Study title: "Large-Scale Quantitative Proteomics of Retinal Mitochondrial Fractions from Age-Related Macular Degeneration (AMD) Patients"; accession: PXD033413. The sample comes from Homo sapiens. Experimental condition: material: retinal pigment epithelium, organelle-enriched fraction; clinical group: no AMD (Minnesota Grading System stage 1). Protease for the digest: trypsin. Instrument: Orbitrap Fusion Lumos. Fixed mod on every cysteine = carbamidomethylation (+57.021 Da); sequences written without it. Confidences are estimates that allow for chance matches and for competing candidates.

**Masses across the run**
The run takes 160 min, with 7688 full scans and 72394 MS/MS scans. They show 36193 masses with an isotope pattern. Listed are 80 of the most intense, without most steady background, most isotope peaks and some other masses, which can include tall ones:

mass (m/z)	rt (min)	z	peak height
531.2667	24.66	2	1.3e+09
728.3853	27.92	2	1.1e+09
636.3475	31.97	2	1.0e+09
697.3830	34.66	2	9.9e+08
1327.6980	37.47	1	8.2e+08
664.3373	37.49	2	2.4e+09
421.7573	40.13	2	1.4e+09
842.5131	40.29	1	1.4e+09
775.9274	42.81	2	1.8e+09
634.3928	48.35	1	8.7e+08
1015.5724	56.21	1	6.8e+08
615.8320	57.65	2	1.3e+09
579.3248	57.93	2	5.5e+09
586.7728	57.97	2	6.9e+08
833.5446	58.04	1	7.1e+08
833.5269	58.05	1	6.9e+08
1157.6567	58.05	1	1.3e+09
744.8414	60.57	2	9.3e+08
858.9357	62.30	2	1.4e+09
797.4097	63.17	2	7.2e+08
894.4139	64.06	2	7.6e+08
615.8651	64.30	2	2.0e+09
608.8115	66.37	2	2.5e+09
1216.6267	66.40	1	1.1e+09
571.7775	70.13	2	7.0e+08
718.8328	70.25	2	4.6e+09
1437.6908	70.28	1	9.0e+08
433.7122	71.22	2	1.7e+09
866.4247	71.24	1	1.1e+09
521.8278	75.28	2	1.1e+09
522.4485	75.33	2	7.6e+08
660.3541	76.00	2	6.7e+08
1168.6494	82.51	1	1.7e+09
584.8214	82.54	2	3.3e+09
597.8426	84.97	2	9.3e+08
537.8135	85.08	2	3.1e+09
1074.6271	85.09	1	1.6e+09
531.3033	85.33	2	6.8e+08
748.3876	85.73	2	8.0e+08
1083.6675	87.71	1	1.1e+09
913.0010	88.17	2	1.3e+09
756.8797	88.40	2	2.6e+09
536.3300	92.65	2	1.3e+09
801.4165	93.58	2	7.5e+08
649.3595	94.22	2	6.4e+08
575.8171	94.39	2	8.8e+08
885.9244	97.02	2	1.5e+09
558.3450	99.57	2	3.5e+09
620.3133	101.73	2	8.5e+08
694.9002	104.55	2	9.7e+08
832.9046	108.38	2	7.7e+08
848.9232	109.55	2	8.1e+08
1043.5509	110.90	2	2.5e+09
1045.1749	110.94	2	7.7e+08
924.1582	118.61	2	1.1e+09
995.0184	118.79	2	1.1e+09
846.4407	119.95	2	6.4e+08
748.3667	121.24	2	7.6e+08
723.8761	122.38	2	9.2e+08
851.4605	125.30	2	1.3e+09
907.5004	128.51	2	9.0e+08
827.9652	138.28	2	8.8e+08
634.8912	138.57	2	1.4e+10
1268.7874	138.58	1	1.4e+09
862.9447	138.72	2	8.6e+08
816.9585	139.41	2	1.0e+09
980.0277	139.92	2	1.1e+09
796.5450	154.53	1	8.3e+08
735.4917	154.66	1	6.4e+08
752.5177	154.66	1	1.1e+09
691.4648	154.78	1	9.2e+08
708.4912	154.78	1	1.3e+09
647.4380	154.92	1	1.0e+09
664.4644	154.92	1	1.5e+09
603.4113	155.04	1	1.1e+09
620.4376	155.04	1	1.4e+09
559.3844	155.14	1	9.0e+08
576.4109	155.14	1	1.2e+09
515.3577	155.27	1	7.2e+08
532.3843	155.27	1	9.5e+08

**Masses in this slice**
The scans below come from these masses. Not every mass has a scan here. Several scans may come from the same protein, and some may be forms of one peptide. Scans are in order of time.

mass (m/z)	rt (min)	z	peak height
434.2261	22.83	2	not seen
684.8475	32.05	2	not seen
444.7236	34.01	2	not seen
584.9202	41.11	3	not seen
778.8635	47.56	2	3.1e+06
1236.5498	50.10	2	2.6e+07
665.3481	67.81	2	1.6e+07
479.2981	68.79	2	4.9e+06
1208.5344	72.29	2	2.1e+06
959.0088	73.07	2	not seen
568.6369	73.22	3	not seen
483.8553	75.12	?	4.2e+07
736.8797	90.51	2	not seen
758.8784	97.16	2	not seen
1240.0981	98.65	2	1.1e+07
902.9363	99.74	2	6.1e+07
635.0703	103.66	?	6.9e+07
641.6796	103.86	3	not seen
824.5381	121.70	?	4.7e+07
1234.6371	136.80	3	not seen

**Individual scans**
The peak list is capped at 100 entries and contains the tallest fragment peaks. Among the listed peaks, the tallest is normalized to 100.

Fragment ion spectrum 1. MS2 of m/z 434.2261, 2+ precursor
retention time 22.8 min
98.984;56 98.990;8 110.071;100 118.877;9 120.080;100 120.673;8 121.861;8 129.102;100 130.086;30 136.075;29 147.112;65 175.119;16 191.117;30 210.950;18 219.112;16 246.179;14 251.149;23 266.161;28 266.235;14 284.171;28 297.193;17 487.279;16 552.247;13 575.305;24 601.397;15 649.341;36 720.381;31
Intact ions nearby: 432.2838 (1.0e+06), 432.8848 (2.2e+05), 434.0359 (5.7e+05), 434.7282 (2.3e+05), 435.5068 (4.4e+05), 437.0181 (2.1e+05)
Peptide call: FADHLHK
Match confidence: 75%
Protein: Protein CASP (CUX1, Q13948), if the peptide is right
Marked peaks:
m/z 110.071: imm H
m/z 120.080: imm F
m/z 129.102: y1-H2O
m/z 130.086: y1-NH3
m/z 147.112: y1
m/z 191.117: a2
m/z 219.112: b2
m/z 251.149: internal HL
m/z 266.161: y2-H2O
m/z 284.171: y2
m/z 649.341: y5
m/z 720.381: y6

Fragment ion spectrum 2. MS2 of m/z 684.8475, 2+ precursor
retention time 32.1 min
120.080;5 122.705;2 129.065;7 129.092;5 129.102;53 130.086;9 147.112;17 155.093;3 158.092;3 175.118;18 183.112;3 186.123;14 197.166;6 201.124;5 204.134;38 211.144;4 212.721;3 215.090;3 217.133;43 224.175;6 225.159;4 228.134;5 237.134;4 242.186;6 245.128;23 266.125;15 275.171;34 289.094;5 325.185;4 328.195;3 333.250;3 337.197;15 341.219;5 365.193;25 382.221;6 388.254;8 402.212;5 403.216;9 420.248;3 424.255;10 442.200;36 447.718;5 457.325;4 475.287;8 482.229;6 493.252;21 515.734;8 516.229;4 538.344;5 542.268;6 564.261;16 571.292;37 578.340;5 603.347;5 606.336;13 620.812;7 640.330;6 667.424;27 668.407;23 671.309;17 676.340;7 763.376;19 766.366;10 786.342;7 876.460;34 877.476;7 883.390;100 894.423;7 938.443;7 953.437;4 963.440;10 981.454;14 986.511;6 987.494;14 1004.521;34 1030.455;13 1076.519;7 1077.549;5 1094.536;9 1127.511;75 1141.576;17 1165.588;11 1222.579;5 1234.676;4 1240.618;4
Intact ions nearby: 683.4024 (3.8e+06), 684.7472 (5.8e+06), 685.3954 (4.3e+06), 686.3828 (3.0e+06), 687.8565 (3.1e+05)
Peptide call: KLPFPDETHER
Match confidence: 99%
Protein: GPI-anchor transamidase component GPAA1 (GPAA1, O43292)
Marked peaks:
m/z 120.080: imm F
m/z 158.092: y1-NH3
m/z 175.118: y1
m/z 224.175: b2-H2O
m/z 225.159: b2-NH3
m/z 242.186: b2
m/z 442.200: y7 2+
m/z 515.734: y8 2+
m/z 542.268: y4
m/z 564.261: y9 2+
m/z 671.309: y5
m/z 676.340: parent-NH3 2+
m/z 786.342: y6
m/z 883.390: y7
m/z 1030.455: y8
m/z 1127.511: y9
m/z 1222.579: y10-H2O
Probably mixed in: GAVHQLCQSLAGK/2 at m/z 684.85, with b2 129.065, y1 147.112, y2 204.134, b3 228.134, y3 275.171, b4 365.193, y4 388.254, y5 475.287, b5 493.252, y6 603.347, b6 606.336, y7 763.376, b7 766.366, y8 876.460, b8 894.423, b9 981.454, y9 1004.521, b10 1094.536, y10 1141.576

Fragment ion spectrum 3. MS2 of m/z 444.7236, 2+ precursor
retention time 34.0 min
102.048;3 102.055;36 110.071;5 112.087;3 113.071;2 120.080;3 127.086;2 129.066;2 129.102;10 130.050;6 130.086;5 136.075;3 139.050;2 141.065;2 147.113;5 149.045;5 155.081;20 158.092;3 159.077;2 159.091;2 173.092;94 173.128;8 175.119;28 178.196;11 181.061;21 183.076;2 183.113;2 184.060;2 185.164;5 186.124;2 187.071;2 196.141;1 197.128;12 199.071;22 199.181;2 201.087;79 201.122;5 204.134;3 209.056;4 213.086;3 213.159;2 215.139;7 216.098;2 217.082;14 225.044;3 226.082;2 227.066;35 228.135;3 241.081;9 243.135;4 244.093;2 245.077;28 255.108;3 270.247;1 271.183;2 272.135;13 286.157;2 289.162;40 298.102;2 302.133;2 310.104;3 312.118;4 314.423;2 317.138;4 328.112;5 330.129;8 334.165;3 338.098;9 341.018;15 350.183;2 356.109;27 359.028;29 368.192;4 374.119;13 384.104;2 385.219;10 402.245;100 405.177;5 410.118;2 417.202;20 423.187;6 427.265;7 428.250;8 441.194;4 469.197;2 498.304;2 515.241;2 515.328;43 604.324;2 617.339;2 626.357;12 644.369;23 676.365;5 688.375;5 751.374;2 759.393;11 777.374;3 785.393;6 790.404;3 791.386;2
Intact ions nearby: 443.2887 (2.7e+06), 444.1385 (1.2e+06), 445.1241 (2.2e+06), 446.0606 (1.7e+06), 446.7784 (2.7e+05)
Peptide call: EDEILNR
Match confidence: 99%
Protein: Calnexin (CANX, P27824)
Marked peaks:
m/z 102.055: a1
m/z 112.087: imm R-NH3
m/z 158.092: y1-NH3
m/z 175.119: y1
m/z 215.139: internal EI-CO
m/z 217.082: a2
m/z 227.066: b2-H2O
m/z 228.135: internal LN
m/z 243.135: internal EI
m/z 245.077: b2
m/z 272.135: y2-NH3
m/z 289.162: y2
m/z 356.109: b3-H2O
m/z 374.119: b3
m/z 385.219: y3-NH3
m/z 402.245: y3
m/z 469.197: b4-H2O
m/z 498.304: y4-NH3
m/z 515.328: y4
m/z 626.357: y5-H2O
m/z 644.369: y5
m/z 759.393: y6

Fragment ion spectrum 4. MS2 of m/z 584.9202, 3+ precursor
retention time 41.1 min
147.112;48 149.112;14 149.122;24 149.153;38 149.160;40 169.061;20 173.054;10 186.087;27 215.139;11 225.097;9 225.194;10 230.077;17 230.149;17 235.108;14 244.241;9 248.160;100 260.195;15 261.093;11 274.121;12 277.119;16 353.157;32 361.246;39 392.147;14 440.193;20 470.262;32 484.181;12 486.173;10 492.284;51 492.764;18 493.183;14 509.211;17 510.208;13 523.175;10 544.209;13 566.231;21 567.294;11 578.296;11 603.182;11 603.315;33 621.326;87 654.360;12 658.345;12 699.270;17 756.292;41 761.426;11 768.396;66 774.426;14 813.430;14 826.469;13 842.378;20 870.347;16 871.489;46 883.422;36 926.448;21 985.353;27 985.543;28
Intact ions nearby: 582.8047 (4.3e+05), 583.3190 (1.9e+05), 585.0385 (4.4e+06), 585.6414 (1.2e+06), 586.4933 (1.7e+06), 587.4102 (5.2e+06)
Peptide call: SQHSSGN(deam)GNDFEMITK
Match confidence: 98%
Protein: Translocation protein SEC62 (SEC62, Q99442)
Marked peaks:
m/z 147.112: y1
m/z 173.054: internal GN(deam)
m/z 215.139: internal IT
m/z 225.097: internal HS
m/z 230.077: internal ND
m/z 230.149: y2-H2O
m/z 248.160: y2
m/z 261.093: internal EM
m/z 277.119: internal FE
m/z 353.157: b3
m/z 361.246: y3
m/z 392.147: internal DFE
m/z 440.193: b4
m/z 484.181: b10-H2O 2+
m/z 492.284: y4
m/z 493.183: b10 2+
m/z 509.211: b5-H2O
m/z 566.231: b6-H2O
m/z 603.315: y5-H2O
m/z 621.326: y5
m/z 699.270: b7
m/z 756.292: b8
m/z 768.396: y6
m/z 883.422: y7
m/z 985.353: b10

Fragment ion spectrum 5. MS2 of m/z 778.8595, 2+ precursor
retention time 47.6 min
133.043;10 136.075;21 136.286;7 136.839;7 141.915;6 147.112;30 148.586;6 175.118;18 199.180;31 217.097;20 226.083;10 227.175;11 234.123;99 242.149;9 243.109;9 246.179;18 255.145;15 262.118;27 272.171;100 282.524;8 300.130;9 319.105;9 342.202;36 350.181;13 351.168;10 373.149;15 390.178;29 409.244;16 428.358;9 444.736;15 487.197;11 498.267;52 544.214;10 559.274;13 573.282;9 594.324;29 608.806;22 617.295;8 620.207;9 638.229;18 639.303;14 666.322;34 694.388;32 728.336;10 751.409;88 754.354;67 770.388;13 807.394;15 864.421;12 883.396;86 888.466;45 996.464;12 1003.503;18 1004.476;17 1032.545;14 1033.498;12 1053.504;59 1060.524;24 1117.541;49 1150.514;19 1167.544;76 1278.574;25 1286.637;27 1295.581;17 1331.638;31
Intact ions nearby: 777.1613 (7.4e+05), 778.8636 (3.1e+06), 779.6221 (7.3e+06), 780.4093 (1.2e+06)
Peptide call: NFQNGIECGGAYVK
Match confidence: 99%
Protein: Calnexin (CANX, P27824)
Marked peaks:
m/z 133.043: imm C(cam)
m/z 136.075: imm Y
m/z 147.112: y1
m/z 234.123: a2
m/z 243.109: internal QN
m/z 246.179: y2
m/z 262.118: b2
m/z 300.130: internal QNG
m/z 373.149: b3-NH3
m/z 390.178: b3
m/z 409.244: y3
m/z 487.197: b4-NH3
m/z 544.214: b5-NH3
m/z 594.324: y6
m/z 639.303: y12-H2O 2+
m/z 754.354: y7
m/z 883.396: y8
m/z 1053.504: y10
m/z 1150.514: y11-NH3
m/z 1167.544: y11
m/z 1278.574: y12-NH3

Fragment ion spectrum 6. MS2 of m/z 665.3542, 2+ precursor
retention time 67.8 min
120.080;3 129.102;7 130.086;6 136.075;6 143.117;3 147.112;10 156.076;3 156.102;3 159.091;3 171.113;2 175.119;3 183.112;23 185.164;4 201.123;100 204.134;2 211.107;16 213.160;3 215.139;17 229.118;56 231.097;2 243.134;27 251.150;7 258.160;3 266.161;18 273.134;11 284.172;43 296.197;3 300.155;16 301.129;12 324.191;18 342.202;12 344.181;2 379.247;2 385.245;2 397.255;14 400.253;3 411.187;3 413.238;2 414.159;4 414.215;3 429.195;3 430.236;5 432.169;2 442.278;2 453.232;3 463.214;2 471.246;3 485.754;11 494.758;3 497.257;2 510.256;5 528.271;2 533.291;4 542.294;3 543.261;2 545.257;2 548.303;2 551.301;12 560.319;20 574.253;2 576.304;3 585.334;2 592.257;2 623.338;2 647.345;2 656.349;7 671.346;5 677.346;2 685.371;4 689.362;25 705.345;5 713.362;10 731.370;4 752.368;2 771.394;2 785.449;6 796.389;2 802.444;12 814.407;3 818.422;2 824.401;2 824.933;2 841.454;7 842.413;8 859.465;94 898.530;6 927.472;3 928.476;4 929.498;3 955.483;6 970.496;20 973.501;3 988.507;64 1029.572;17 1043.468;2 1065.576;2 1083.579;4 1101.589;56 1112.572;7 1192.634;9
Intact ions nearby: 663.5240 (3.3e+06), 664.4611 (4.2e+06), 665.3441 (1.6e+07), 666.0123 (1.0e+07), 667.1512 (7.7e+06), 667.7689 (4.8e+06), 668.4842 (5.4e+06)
Peptide call: EVLEGLEYLHK
Match confidence: 99%
Protein: Serine/threonine-protein kinase OSR1 (OXSR1, O95747)
Marked peaks:
m/z 129.102: y1-H2O
m/z 130.086: y1-NH3
m/z 136.075: imm Y
m/z 143.117: internal GL-CO
m/z 147.112: y1
m/z 171.113: internal GL
m/z 185.164: internal VL-CO
m/z 201.123: a2
m/z 211.107: b2-H2O
m/z 213.160: internal VL
m/z 215.139: internal LE-CO
m/z 229.118: b2
m/z 243.134: internal LE
m/z 251.150: internal LH
m/z 266.161: y2-H2O
m/z 284.172: y2
m/z 300.155: internal LEG
m/z 324.191: b3-H2O
m/z 342.202: b3
m/z 379.247: y3-H2O
m/z 397.255: y3
m/z 413.238: internal LEGL
m/z 414.215: internal YLH
m/z 429.195: internal EGLE
m/z 430.236: y7 2+
m/z 453.232: b4-H2O
m/z 471.246: b4
m/z 485.754: y8-H2O 2+
m/z 494.758: y8 2+
m/z 510.256: b5-H2O
m/z 528.271: b5
m/z 542.294: y9-H2O 2+
m/z 551.301: y9 2+
m/z 560.319: y4
m/z 623.338: b6-H2O
m/z 656.349: parent-H2O 2+
m/z 671.346: y5-H2O
m/z 689.362: y5
m/z 802.444: y6
m/z 841.454: y7-H2O
m/z 859.465: y7
m/z 970.496: y8-H2O
m/z 988.507: y8
m/z 1083.579: y9-H2O
m/z 1101.589: y9

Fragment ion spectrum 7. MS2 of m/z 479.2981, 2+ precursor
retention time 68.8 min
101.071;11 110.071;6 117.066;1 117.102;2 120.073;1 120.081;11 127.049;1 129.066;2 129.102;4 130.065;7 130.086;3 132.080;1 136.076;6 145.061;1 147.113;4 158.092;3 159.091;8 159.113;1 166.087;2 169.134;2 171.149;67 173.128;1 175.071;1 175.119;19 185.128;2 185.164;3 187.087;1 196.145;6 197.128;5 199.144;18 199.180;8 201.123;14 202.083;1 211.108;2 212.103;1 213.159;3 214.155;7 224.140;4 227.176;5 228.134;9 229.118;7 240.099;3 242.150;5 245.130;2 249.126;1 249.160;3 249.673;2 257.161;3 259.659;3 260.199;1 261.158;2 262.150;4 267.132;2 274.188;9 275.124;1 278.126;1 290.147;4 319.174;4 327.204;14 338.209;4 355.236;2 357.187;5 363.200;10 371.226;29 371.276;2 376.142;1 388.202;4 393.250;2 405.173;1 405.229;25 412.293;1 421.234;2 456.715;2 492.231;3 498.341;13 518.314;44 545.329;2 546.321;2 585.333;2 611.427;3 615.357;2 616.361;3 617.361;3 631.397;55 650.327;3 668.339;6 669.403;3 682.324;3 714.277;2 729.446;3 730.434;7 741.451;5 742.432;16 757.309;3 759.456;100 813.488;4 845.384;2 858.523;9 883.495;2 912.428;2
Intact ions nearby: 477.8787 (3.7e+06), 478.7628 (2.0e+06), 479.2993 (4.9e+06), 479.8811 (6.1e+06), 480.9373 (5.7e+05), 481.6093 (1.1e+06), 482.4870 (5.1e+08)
Peptide call: VVQIIMVR
Match confidence: 99%
Protein: Patatin-like phospholipase domain-containing protein 6 (PNPLA6, Q8IY17) (or a close relative)
Marked peaks:
m/z 101.071: imm Q
m/z 158.092: y1-NH3
m/z 171.149: a2
m/z 175.119: y1
m/z 199.144: b2
m/z 199.180: internal II-CO
m/z 214.155: internal QI-CO
m/z 227.176: internal II
m/z 228.134: internal VQ
m/z 242.150: internal QI
m/z 245.130: internal IM
m/z 257.161: y2-NH3
m/z 259.659: y4 2+
m/z 274.188: y2
m/z 327.204: b3
m/z 355.236: internal QII
m/z 388.202: y3-NH3
m/z 405.229: y3
m/z 518.314: y4
m/z 631.397: y5
m/z 742.432: y6-NH3
m/z 759.456: y6
m/z 858.523: y7

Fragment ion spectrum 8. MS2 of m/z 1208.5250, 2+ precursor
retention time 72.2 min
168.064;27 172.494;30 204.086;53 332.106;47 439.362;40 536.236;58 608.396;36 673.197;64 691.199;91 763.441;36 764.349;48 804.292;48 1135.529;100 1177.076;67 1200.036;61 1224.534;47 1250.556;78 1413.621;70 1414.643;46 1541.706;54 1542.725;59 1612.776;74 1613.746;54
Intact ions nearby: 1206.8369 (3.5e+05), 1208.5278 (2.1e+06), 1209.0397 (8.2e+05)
Peptide call: DDTDDEIAKYDGKWEVEEMK
Match confidence: 90%
Protein: Calnexin (CANX, P27824)
Marked peaks:
m/z 332.106: b3
m/z 536.236: y4
m/z 673.197: b6-H2O
m/z 691.199: b6
m/z 764.349: y6
m/z 804.292: b7
m/z 1135.529: y9
m/z 1200.036: parent-NH3 2+
m/z 1250.556: y10
m/z 1413.621: y11
m/z 1541.706: y12
m/z 1612.776: y13

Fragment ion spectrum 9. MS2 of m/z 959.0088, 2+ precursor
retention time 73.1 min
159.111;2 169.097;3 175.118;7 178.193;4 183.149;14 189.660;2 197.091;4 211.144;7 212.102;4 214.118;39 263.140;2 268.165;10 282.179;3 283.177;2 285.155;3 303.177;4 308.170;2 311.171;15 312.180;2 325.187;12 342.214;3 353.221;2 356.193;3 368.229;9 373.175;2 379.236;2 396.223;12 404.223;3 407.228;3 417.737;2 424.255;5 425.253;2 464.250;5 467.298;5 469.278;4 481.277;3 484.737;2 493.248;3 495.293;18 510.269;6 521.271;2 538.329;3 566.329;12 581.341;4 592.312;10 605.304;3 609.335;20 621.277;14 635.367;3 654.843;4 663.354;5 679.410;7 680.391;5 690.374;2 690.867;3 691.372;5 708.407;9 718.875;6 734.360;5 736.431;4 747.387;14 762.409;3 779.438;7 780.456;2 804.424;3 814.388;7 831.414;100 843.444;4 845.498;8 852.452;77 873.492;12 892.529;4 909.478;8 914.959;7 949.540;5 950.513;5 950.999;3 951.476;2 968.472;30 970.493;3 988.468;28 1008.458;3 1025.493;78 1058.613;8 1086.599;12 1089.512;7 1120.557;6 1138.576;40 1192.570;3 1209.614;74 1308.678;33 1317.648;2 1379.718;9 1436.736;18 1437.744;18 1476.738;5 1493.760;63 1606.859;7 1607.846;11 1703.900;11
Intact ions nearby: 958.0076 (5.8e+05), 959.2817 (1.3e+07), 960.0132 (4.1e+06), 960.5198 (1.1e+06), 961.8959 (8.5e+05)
Peptide call: VNPLGGAVALGHPLGCTGAR
Match confidence: 99%
Protein: 3-ketoacyl-CoA thiolase, peroxisomal (ACAA1, P09110)
Marked peaks:
m/z 175.118: y1
m/z 183.149: internal PL-CO
m/z 197.091: b2-NH3
m/z 211.144: internal PL
m/z 212.102: internal NP
m/z 214.118: b2
m/z 268.165: internal PLG
m/z 283.177: a3
m/z 285.155: internal GGAV
m/z 303.177: y3
m/z 308.170: internal LGH
m/z 311.171: b3
m/z 325.187: internal NPL
m/z 396.223: internal PLGGA
m/z 404.223: y4
m/z 407.228: b4-NH3
m/z 424.255: b4
m/z 464.250: b5-NH3
m/z 481.277: b5
m/z 495.293: internal PLGGAV
m/z 521.271: b6-NH3
m/z 581.341: a7
m/z 592.312: b7-NH3
m/z 605.304: y12 2+
m/z 609.335: b7
m/z 621.277: y6
m/z 654.843: y13 2+
m/z 691.372: b8-NH3
m/z 708.407: b8
m/z 718.875: y15 2+
m/z 734.360: y7
m/z 747.387: y16 2+
m/z 762.409: b9-NH3
m/z 779.438: b9
m/z 814.388: y8-NH3
m/z 831.414: y8
m/z 843.444: y18-H2O 2+
m/z 852.452: y18 2+
m/z 892.529: b10
m/z 909.478: y19 2+
m/z 949.540: b11
m/z 968.472: y9
m/z 1008.458: y10-NH3
m/z 1025.493: y10
m/z 1058.613: a12
m/z 1086.599: b12
m/z 1120.557: y11-H2O
m/z 1138.576: y11
m/z 1209.614: y12
m/z 1308.678: y13
m/z 1379.718: y14
m/z 1436.736: y15
m/z 1437.744: y15 iso1
m/z 1476.738: y16-NH3
m/z 1493.760: y16
m/z 1606.859: y17
m/z 1703.900: y18

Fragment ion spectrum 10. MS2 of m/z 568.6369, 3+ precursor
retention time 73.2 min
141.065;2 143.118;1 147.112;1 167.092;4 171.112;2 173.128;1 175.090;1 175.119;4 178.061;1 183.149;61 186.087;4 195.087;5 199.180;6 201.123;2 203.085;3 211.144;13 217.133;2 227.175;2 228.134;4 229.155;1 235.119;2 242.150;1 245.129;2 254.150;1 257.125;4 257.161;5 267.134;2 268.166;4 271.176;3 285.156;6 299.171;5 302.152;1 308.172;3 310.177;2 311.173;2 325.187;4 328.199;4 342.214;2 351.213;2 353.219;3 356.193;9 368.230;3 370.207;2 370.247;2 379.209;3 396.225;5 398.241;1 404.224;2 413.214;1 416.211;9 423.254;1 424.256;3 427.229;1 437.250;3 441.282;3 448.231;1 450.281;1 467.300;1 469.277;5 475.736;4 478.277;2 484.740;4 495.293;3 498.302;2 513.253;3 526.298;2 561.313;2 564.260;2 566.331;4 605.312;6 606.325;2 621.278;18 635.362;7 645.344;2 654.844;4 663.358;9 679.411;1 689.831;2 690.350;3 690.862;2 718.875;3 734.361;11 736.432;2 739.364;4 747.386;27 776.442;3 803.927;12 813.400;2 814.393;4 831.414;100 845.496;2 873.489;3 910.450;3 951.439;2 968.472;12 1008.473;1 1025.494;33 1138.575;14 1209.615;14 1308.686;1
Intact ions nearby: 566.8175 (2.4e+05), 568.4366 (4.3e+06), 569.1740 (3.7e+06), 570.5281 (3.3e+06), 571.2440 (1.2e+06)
Relative to scan 9, this peptide measures about 213.11 Da lighter. The peaks in common include that scan's y10, y11, y12, y12 2+, y13, y13 2+, y15 2+ and y16 2+. Moved by the same mass: that scan's b4 to 211.144 (b2 here), b5 to 268.166 (b3 here), b7 to 396.225 (b5 here), b8 to 495.293 (b6 here), b9 to 566.331 (b7 here).
Peptide call: PLGGAVALGHPLGCTGAR
Match confidence: 99%
Protein: 3-ketoacyl-CoA thiolase, peroxisomal (ACAA1, P09110)
Marked peaks:
m/z 143.118: internal LG-CO
m/z 167.092: internal GH-CO
m/z 171.112: internal LG
m/z 175.119: y1
m/z 183.149: a2
m/z 186.087: internal GGA
m/z 195.087: internal GH
m/z 211.144: b2
m/z 228.134: internal LGG
m/z 235.119: internal HP
m/z 242.150: internal AVA
m/z 268.166: b3
m/z 285.156: internal GGAV
m/z 299.171: internal LGGA
m/z 308.172: internal LGH
m/z 325.187: b4
m/z 368.230: a5
m/z 379.209: internal ALGH
m/z 396.225: b5
m/z 404.224: y4
m/z 416.211: y8 2+
m/z 437.250: b10 2+
m/z 467.300: a6
m/z 475.736: y9-H2O 2+
m/z 484.740: y9 2+
m/z 495.293: b6
m/z 513.253: y10 2+
m/z 564.260: y5
m/z 566.331: b7
m/z 605.312: y12 2+
m/z 621.278: y6
m/z 654.844: y13 2+
m/z 679.411: b8
m/z 718.875: y15 2+
m/z 734.361: y7
m/z 736.432: b9
m/z 747.386: y16 2+
m/z 803.927: y17 2+
m/z 813.400: y8-H2O
m/z 814.393: y8-NH3
m/z 831.414: y8
m/z 845.496: a10
m/z 873.489: b10
m/z 951.439: y9-NH3
m/z 968.472: y9
m/z 1008.473: y10-NH3
m/z 1025.494: y10
m/z 1138.575: y11
m/z 1209.615: y12
m/z 1308.686: y13

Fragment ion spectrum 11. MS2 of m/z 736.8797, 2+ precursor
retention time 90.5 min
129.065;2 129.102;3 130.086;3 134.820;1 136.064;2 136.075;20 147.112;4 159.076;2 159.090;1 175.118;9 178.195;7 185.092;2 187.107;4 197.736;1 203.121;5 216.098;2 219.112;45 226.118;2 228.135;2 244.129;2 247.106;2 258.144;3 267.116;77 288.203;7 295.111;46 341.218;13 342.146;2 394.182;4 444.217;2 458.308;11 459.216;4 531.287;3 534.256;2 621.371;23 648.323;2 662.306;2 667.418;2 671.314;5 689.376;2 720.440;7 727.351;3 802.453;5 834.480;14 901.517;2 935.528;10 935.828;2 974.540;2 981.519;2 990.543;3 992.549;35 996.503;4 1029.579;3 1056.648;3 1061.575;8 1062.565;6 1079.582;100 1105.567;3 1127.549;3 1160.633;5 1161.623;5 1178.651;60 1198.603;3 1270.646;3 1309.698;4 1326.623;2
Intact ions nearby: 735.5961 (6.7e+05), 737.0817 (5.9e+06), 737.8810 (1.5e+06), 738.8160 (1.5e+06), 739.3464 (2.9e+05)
Peptide call: YMVSGTNVYGILR
Match confidence: 99%
Protein: GPI-anchor transamidase component GPAA1 (GPAA1, O43292)
Marked peaks:
m/z 136.075: imm Y
m/z 159.076: internal GT
m/z 175.118: y1
m/z 187.107: internal VS
m/z 216.098: internal TN
m/z 226.118: internal VSG-H2O
m/z 244.129: internal VSG
m/z 267.116: a2
m/z 288.203: y2
m/z 295.111: b2
m/z 394.182: b3
m/z 458.308: y4
m/z 531.287: y10-H2O 2+
m/z 621.371: y5
m/z 720.440: y6
m/z 834.480: y7
m/z 935.528: y8
m/z 974.540: y9-H2O
m/z 992.549: y9
m/z 1061.575: y10-H2O
m/z 1062.565: y10-NH3
m/z 1079.582: y10
m/z 1160.633: y11-H2O
m/z 1161.623: y11-NH3
m/z 1178.651: y11
m/z 1309.698: y12

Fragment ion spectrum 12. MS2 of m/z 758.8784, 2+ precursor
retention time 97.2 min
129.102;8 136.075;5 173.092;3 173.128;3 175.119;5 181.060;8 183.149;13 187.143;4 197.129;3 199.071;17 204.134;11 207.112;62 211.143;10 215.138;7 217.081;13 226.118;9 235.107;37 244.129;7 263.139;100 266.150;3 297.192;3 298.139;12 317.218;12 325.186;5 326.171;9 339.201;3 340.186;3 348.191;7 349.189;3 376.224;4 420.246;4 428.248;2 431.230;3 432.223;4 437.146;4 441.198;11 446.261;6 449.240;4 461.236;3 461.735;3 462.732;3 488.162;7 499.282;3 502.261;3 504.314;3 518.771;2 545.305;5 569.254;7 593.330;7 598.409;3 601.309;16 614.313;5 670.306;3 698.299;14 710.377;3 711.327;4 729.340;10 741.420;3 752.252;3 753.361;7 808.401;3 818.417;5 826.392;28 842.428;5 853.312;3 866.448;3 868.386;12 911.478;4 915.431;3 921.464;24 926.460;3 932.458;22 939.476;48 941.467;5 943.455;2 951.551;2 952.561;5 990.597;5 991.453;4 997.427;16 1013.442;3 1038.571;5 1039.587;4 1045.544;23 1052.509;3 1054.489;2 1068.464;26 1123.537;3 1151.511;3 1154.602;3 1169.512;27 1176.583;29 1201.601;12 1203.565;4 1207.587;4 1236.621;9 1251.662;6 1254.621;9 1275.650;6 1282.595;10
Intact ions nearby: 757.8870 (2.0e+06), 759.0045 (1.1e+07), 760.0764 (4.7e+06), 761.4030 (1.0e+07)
Peptide call: ESVPLDDQEKLPF
Match confidence: 70%
Protein: GPI-anchor transamidase component PIGS (PIGS, Q96S52), if the peptide is right
Marked peaks:
m/z 199.071: b2-H2O
m/z 217.081: b2
m/z 263.139: y2
m/z 298.139: b3-H2O
m/z 326.171: internal PLD
m/z 376.224: y3
m/z 441.198: internal PLDD
m/z 488.162: internal DDQE
m/z 504.314: y4
m/z 569.254: internal PLDDQ
m/z 601.309: y10 2+
m/z 698.299: internal PLDDQE
m/z 1013.442: b9
m/z 1123.537: b10-H2O
m/z 1201.601: y10
m/z 1236.621: b11-H2O
m/z 1254.621: b11

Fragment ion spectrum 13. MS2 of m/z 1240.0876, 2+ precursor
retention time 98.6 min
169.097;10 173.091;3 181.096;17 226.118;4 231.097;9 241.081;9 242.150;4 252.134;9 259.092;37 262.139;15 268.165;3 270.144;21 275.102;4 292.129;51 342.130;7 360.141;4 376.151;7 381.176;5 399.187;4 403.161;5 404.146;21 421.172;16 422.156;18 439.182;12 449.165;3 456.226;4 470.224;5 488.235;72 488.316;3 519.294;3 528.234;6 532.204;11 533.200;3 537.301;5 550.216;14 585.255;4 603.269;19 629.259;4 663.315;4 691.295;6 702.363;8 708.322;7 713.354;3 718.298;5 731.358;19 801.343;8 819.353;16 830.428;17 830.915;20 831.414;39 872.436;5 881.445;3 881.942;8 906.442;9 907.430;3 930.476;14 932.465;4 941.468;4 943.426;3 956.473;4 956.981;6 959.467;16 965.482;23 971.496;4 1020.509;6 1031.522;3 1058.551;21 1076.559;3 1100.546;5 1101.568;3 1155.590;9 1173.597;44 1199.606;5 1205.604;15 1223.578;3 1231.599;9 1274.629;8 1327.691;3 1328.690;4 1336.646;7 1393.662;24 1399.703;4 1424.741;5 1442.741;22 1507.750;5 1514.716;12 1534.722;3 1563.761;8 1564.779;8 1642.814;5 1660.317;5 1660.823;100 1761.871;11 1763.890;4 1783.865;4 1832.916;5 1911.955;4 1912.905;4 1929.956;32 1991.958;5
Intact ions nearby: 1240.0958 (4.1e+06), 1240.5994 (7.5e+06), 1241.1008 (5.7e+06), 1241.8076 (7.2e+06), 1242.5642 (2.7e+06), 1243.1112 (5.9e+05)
Peptide call: EEYQPATPGLGMFVEVKDPEDK
Match confidence: 99%
Protein: Transmembrane emp24 domain-containing protein 9 (TMED9, Q9BVK6)
Marked peaks:
m/z 169.097: internal PA
m/z 173.091: internal AT
m/z 226.118: internal QP
m/z 231.097: a2
m/z 241.081: b2-H2O
m/z 252.134: internal PAT-H2O
m/z 259.092: b2
m/z 262.139: y2
m/z 268.165: internal PGL
m/z 270.144: internal PAT
m/z 292.129: internal YQ
m/z 342.130: internal DPE
m/z 403.161: internal EYQ-H2O
m/z 404.146: b3-H2O
m/z 421.172: internal EYQ
m/z 422.156: b3
m/z 456.226: internal PGLGM
m/z 470.224: y4-H2O
m/z 488.235: y4
m/z 532.204: b4-H2O
m/z 537.301: internal PATPGL
m/z 550.216: b4
m/z 585.255: y5-H2O
m/z 603.269: y5
m/z 629.259: b5-H2O
m/z 713.354: y6-H2O
m/z 718.298: b6
m/z 731.358: y6
m/z 801.343: b7-H2O
m/z 819.353: b7
m/z 830.428: y7
m/z 830.915: y15 2+
m/z 831.414: y15 2+ iso1
m/z 872.436: y16-H2O 2+
m/z 881.445: y16 2+
m/z 941.468: y8-H2O
m/z 956.473: y18-H2O 2+
m/z 956.981: y18-NH3 2+
m/z 959.467: y8
m/z 965.482: y18 2+
m/z 1020.509: y19-H2O 2+
m/z 1058.551: y9
m/z 1205.604: y10
m/z 1336.646: y11
m/z 1393.662: y12
m/z 1563.761: y14
m/z 1642.814: y15-H2O
m/z 1660.823: y15
m/z 1761.871: y16
m/z 1832.916: y17
m/z 1911.955: y18-H2O
m/z 1929.956: y18
m/z 1991.958: b18

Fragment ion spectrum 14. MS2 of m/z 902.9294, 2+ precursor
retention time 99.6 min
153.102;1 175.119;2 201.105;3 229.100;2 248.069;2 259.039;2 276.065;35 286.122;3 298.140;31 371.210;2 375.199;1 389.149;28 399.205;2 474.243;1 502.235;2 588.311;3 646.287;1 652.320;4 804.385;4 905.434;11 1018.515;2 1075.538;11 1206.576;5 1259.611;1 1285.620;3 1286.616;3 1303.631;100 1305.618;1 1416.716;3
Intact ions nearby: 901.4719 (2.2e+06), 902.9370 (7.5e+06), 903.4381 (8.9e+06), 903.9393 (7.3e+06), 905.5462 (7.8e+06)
Peptide call: DCLIPMGITSENVAER
Match confidence: 99%
Protein: 3-ketoacyl-CoA thiolase, peroxisomal (ACAA1, P09110)
Marked peaks:
m/z 175.119: y1
m/z 201.105: internal PM-CO
m/z 229.100: internal PM
m/z 248.069: a2
m/z 276.065: b2
m/z 286.122: internal PMG
m/z 375.199: y3
m/z 389.149: b3
m/z 399.205: internal IPMG
m/z 502.235: b4
m/z 588.311: y5
m/z 652.320: y12 2+
m/z 804.385: y7
m/z 905.434: y8
m/z 1018.515: y9
m/z 1075.538: y10
m/z 1206.576: y11
m/z 1285.620: y12-H2O
m/z 1286.616: y12-NH3
m/z 1303.631: y12
m/z 1416.716: y13

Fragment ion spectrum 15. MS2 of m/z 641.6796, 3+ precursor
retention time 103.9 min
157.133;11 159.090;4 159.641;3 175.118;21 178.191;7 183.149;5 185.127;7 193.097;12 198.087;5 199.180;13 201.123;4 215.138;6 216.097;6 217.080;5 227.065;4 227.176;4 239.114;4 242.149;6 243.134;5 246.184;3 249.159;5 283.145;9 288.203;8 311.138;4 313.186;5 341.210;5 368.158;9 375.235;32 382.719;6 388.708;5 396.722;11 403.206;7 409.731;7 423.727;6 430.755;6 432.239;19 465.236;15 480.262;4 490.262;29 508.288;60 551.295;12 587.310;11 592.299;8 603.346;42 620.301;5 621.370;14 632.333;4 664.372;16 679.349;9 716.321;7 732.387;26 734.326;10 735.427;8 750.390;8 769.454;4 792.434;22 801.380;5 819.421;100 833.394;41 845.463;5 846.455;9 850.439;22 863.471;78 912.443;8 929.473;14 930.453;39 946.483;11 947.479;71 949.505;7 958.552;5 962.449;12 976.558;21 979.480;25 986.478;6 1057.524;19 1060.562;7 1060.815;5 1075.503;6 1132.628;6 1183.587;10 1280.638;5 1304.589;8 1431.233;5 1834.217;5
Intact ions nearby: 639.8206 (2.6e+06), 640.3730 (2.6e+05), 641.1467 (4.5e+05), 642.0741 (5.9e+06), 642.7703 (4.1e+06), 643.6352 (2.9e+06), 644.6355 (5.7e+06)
Peptide call: LAQHTLQALQSELDSLR
Match confidence: 99%
Protein: Protein CASP (CUX1, Q13948)
Marked peaks:
m/z 157.133: a2
m/z 175.118: y1
m/z 185.127: b2
m/z 198.087: internal QS-H2O
m/z 201.123: internal SL
m/z 215.138: internal TL
m/z 216.097: internal QS
m/z 217.080: internal SE
m/z 239.114: internal HT
m/z 242.149: internal LQ
m/z 243.134: internal EL
m/z 288.203: y2
m/z 313.186: b3
m/z 375.235: y3
m/z 396.722: b7 2+
m/z 423.727: b8-NH3 2+
m/z 432.239: b8 2+
m/z 465.236: y8-H2O 2+
m/z 490.262: y4
m/z 551.295: b5
m/z 603.346: y5
m/z 664.372: b6
m/z 732.387: y6
m/z 792.434: b7
m/z 819.421: y7
m/z 845.463: b8-H2O
m/z 846.455: b8-NH3
m/z 863.471: b8
m/z 929.473: y8-H2O
m/z 930.453: y8-NH3
m/z 947.479: y8
m/z 958.552: b9-H2O
m/z 976.558: b9
m/z 1060.562: y9
Probably mixed in: FSFHTNVLEDNIGYLR/3 at m/z 642.32, with y4 508.288, y5 621.370, b6 734.326, b7 833.394, y7 850.439, b8 946.483, y8 979.480, b11 1304.589

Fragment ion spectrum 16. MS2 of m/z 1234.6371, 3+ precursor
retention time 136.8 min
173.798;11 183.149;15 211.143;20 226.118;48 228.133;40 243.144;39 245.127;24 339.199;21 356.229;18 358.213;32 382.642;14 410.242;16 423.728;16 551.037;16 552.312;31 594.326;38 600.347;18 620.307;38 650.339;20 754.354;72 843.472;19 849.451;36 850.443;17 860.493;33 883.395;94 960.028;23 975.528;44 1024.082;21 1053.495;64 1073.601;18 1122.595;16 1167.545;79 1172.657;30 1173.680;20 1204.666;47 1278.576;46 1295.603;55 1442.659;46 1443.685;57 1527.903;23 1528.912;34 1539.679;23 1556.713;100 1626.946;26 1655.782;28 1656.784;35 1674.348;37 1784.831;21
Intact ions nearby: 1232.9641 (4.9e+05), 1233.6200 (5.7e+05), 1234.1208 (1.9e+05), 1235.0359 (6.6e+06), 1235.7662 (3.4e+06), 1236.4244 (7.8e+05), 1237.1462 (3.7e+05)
Compared with scan 5, this peptide measures about 2145.19 Da heavier. Recurring here: that scan's y6, y7, y8, y10 and y11.
Peptide call: LNKPFLFDTKPLIVQYEVNFQNGIECGGAYVK
Match confidence: 99%
Protein: Calnexin (CANX, P27824)
Marked peaks:
m/z 183.149: internal PL-CO
m/z 211.143: internal PL
m/z 228.133: b2
m/z 243.144: internal NK
m/z 245.127: internal PF
m/z 339.199: b3-NH3
m/z 356.229: b3
m/z 358.213: internal PFL
m/z 594.326: y6
m/z 600.347: b5
m/z 620.307: internal PFLFD
m/z 754.354: y7
m/z 843.472: b7-NH3
m/z 860.493: b7
m/z 883.395: y8
m/z 975.528: b8
m/z 1024.082: b17 2+
m/z 1053.495: y10
m/z 1073.601: b18 2+
m/z 1167.545: y11
m/z 1204.666: b10
m/z 1278.576: y12-NH3
m/z 1295.603: y12
m/z 1442.659: y13
m/z 1527.903: b13
m/z 1528.912: b13 iso1
m/z 1539.679: y14-NH3
m/z 1556.713: y14
m/z 1626.946: b14
m/z 1655.782: y15
m/z 1656.784: y15 iso1
m/z 1784.831: y16

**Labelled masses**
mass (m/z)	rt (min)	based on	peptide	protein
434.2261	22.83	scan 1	FADHLHK (uncertain)	CUX1, if the peptide is right
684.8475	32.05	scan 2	KLPFPDETHER	GPAA1
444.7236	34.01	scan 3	EDEILNR	CANX
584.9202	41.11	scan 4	SQHSSGN(deam)GNDFEMITK	SEC62
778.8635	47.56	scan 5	NFQNGIECGGAYVK	CANX
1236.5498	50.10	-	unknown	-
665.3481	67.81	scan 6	EVLEGLEYLHK	OXSR1
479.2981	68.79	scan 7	VVQIIMVR	PNPLA6 (or a close relative)
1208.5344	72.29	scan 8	DDTDDEIAKYDGKWEVEEMK	CANX
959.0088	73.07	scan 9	VNPLGGAVALGHPLGCTGAR	ACAA1
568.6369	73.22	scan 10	PLGGAVALGHPLGCTGAR	ACAA1
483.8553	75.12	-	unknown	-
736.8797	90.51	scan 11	YMVSGTNVYGILR	GPAA1
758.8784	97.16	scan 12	ESVPLDDQEKLPF (uncertain)	PIGS, if the peptide is right
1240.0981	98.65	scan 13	EEYQPATPGLGMFVEVKDPEDK	TMED9
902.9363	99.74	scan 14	DCLIPMGITSENVAER	ACAA1
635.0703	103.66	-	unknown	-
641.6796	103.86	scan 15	LAQHTLQALQSELDSLR	CUX1
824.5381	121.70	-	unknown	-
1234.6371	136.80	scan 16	LNKPFLFDTKPLIVQYEVNFQNGIECGGAYVK	CANX

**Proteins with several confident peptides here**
- Scans 2 and 11: 2 peptides of GPI-anchor transamidase component GPAA1 (GPAA1, O43292). These scans cover residues 111-134 of its 621 residues.
- Scans 3, 5, 8 and 16: 4 peptides of Calnexin (CANX, P27824). These scans cover residues 91-110, 135-166 and 576-582 of its 592 residues.
- Scans 9, 10 and 14: 3 peptides of 3-ketoacyl-CoA thiolase, peroxisomal (ACAA1, P09110). These scans cover residues 176-191 and 366-385 of its 424 residues.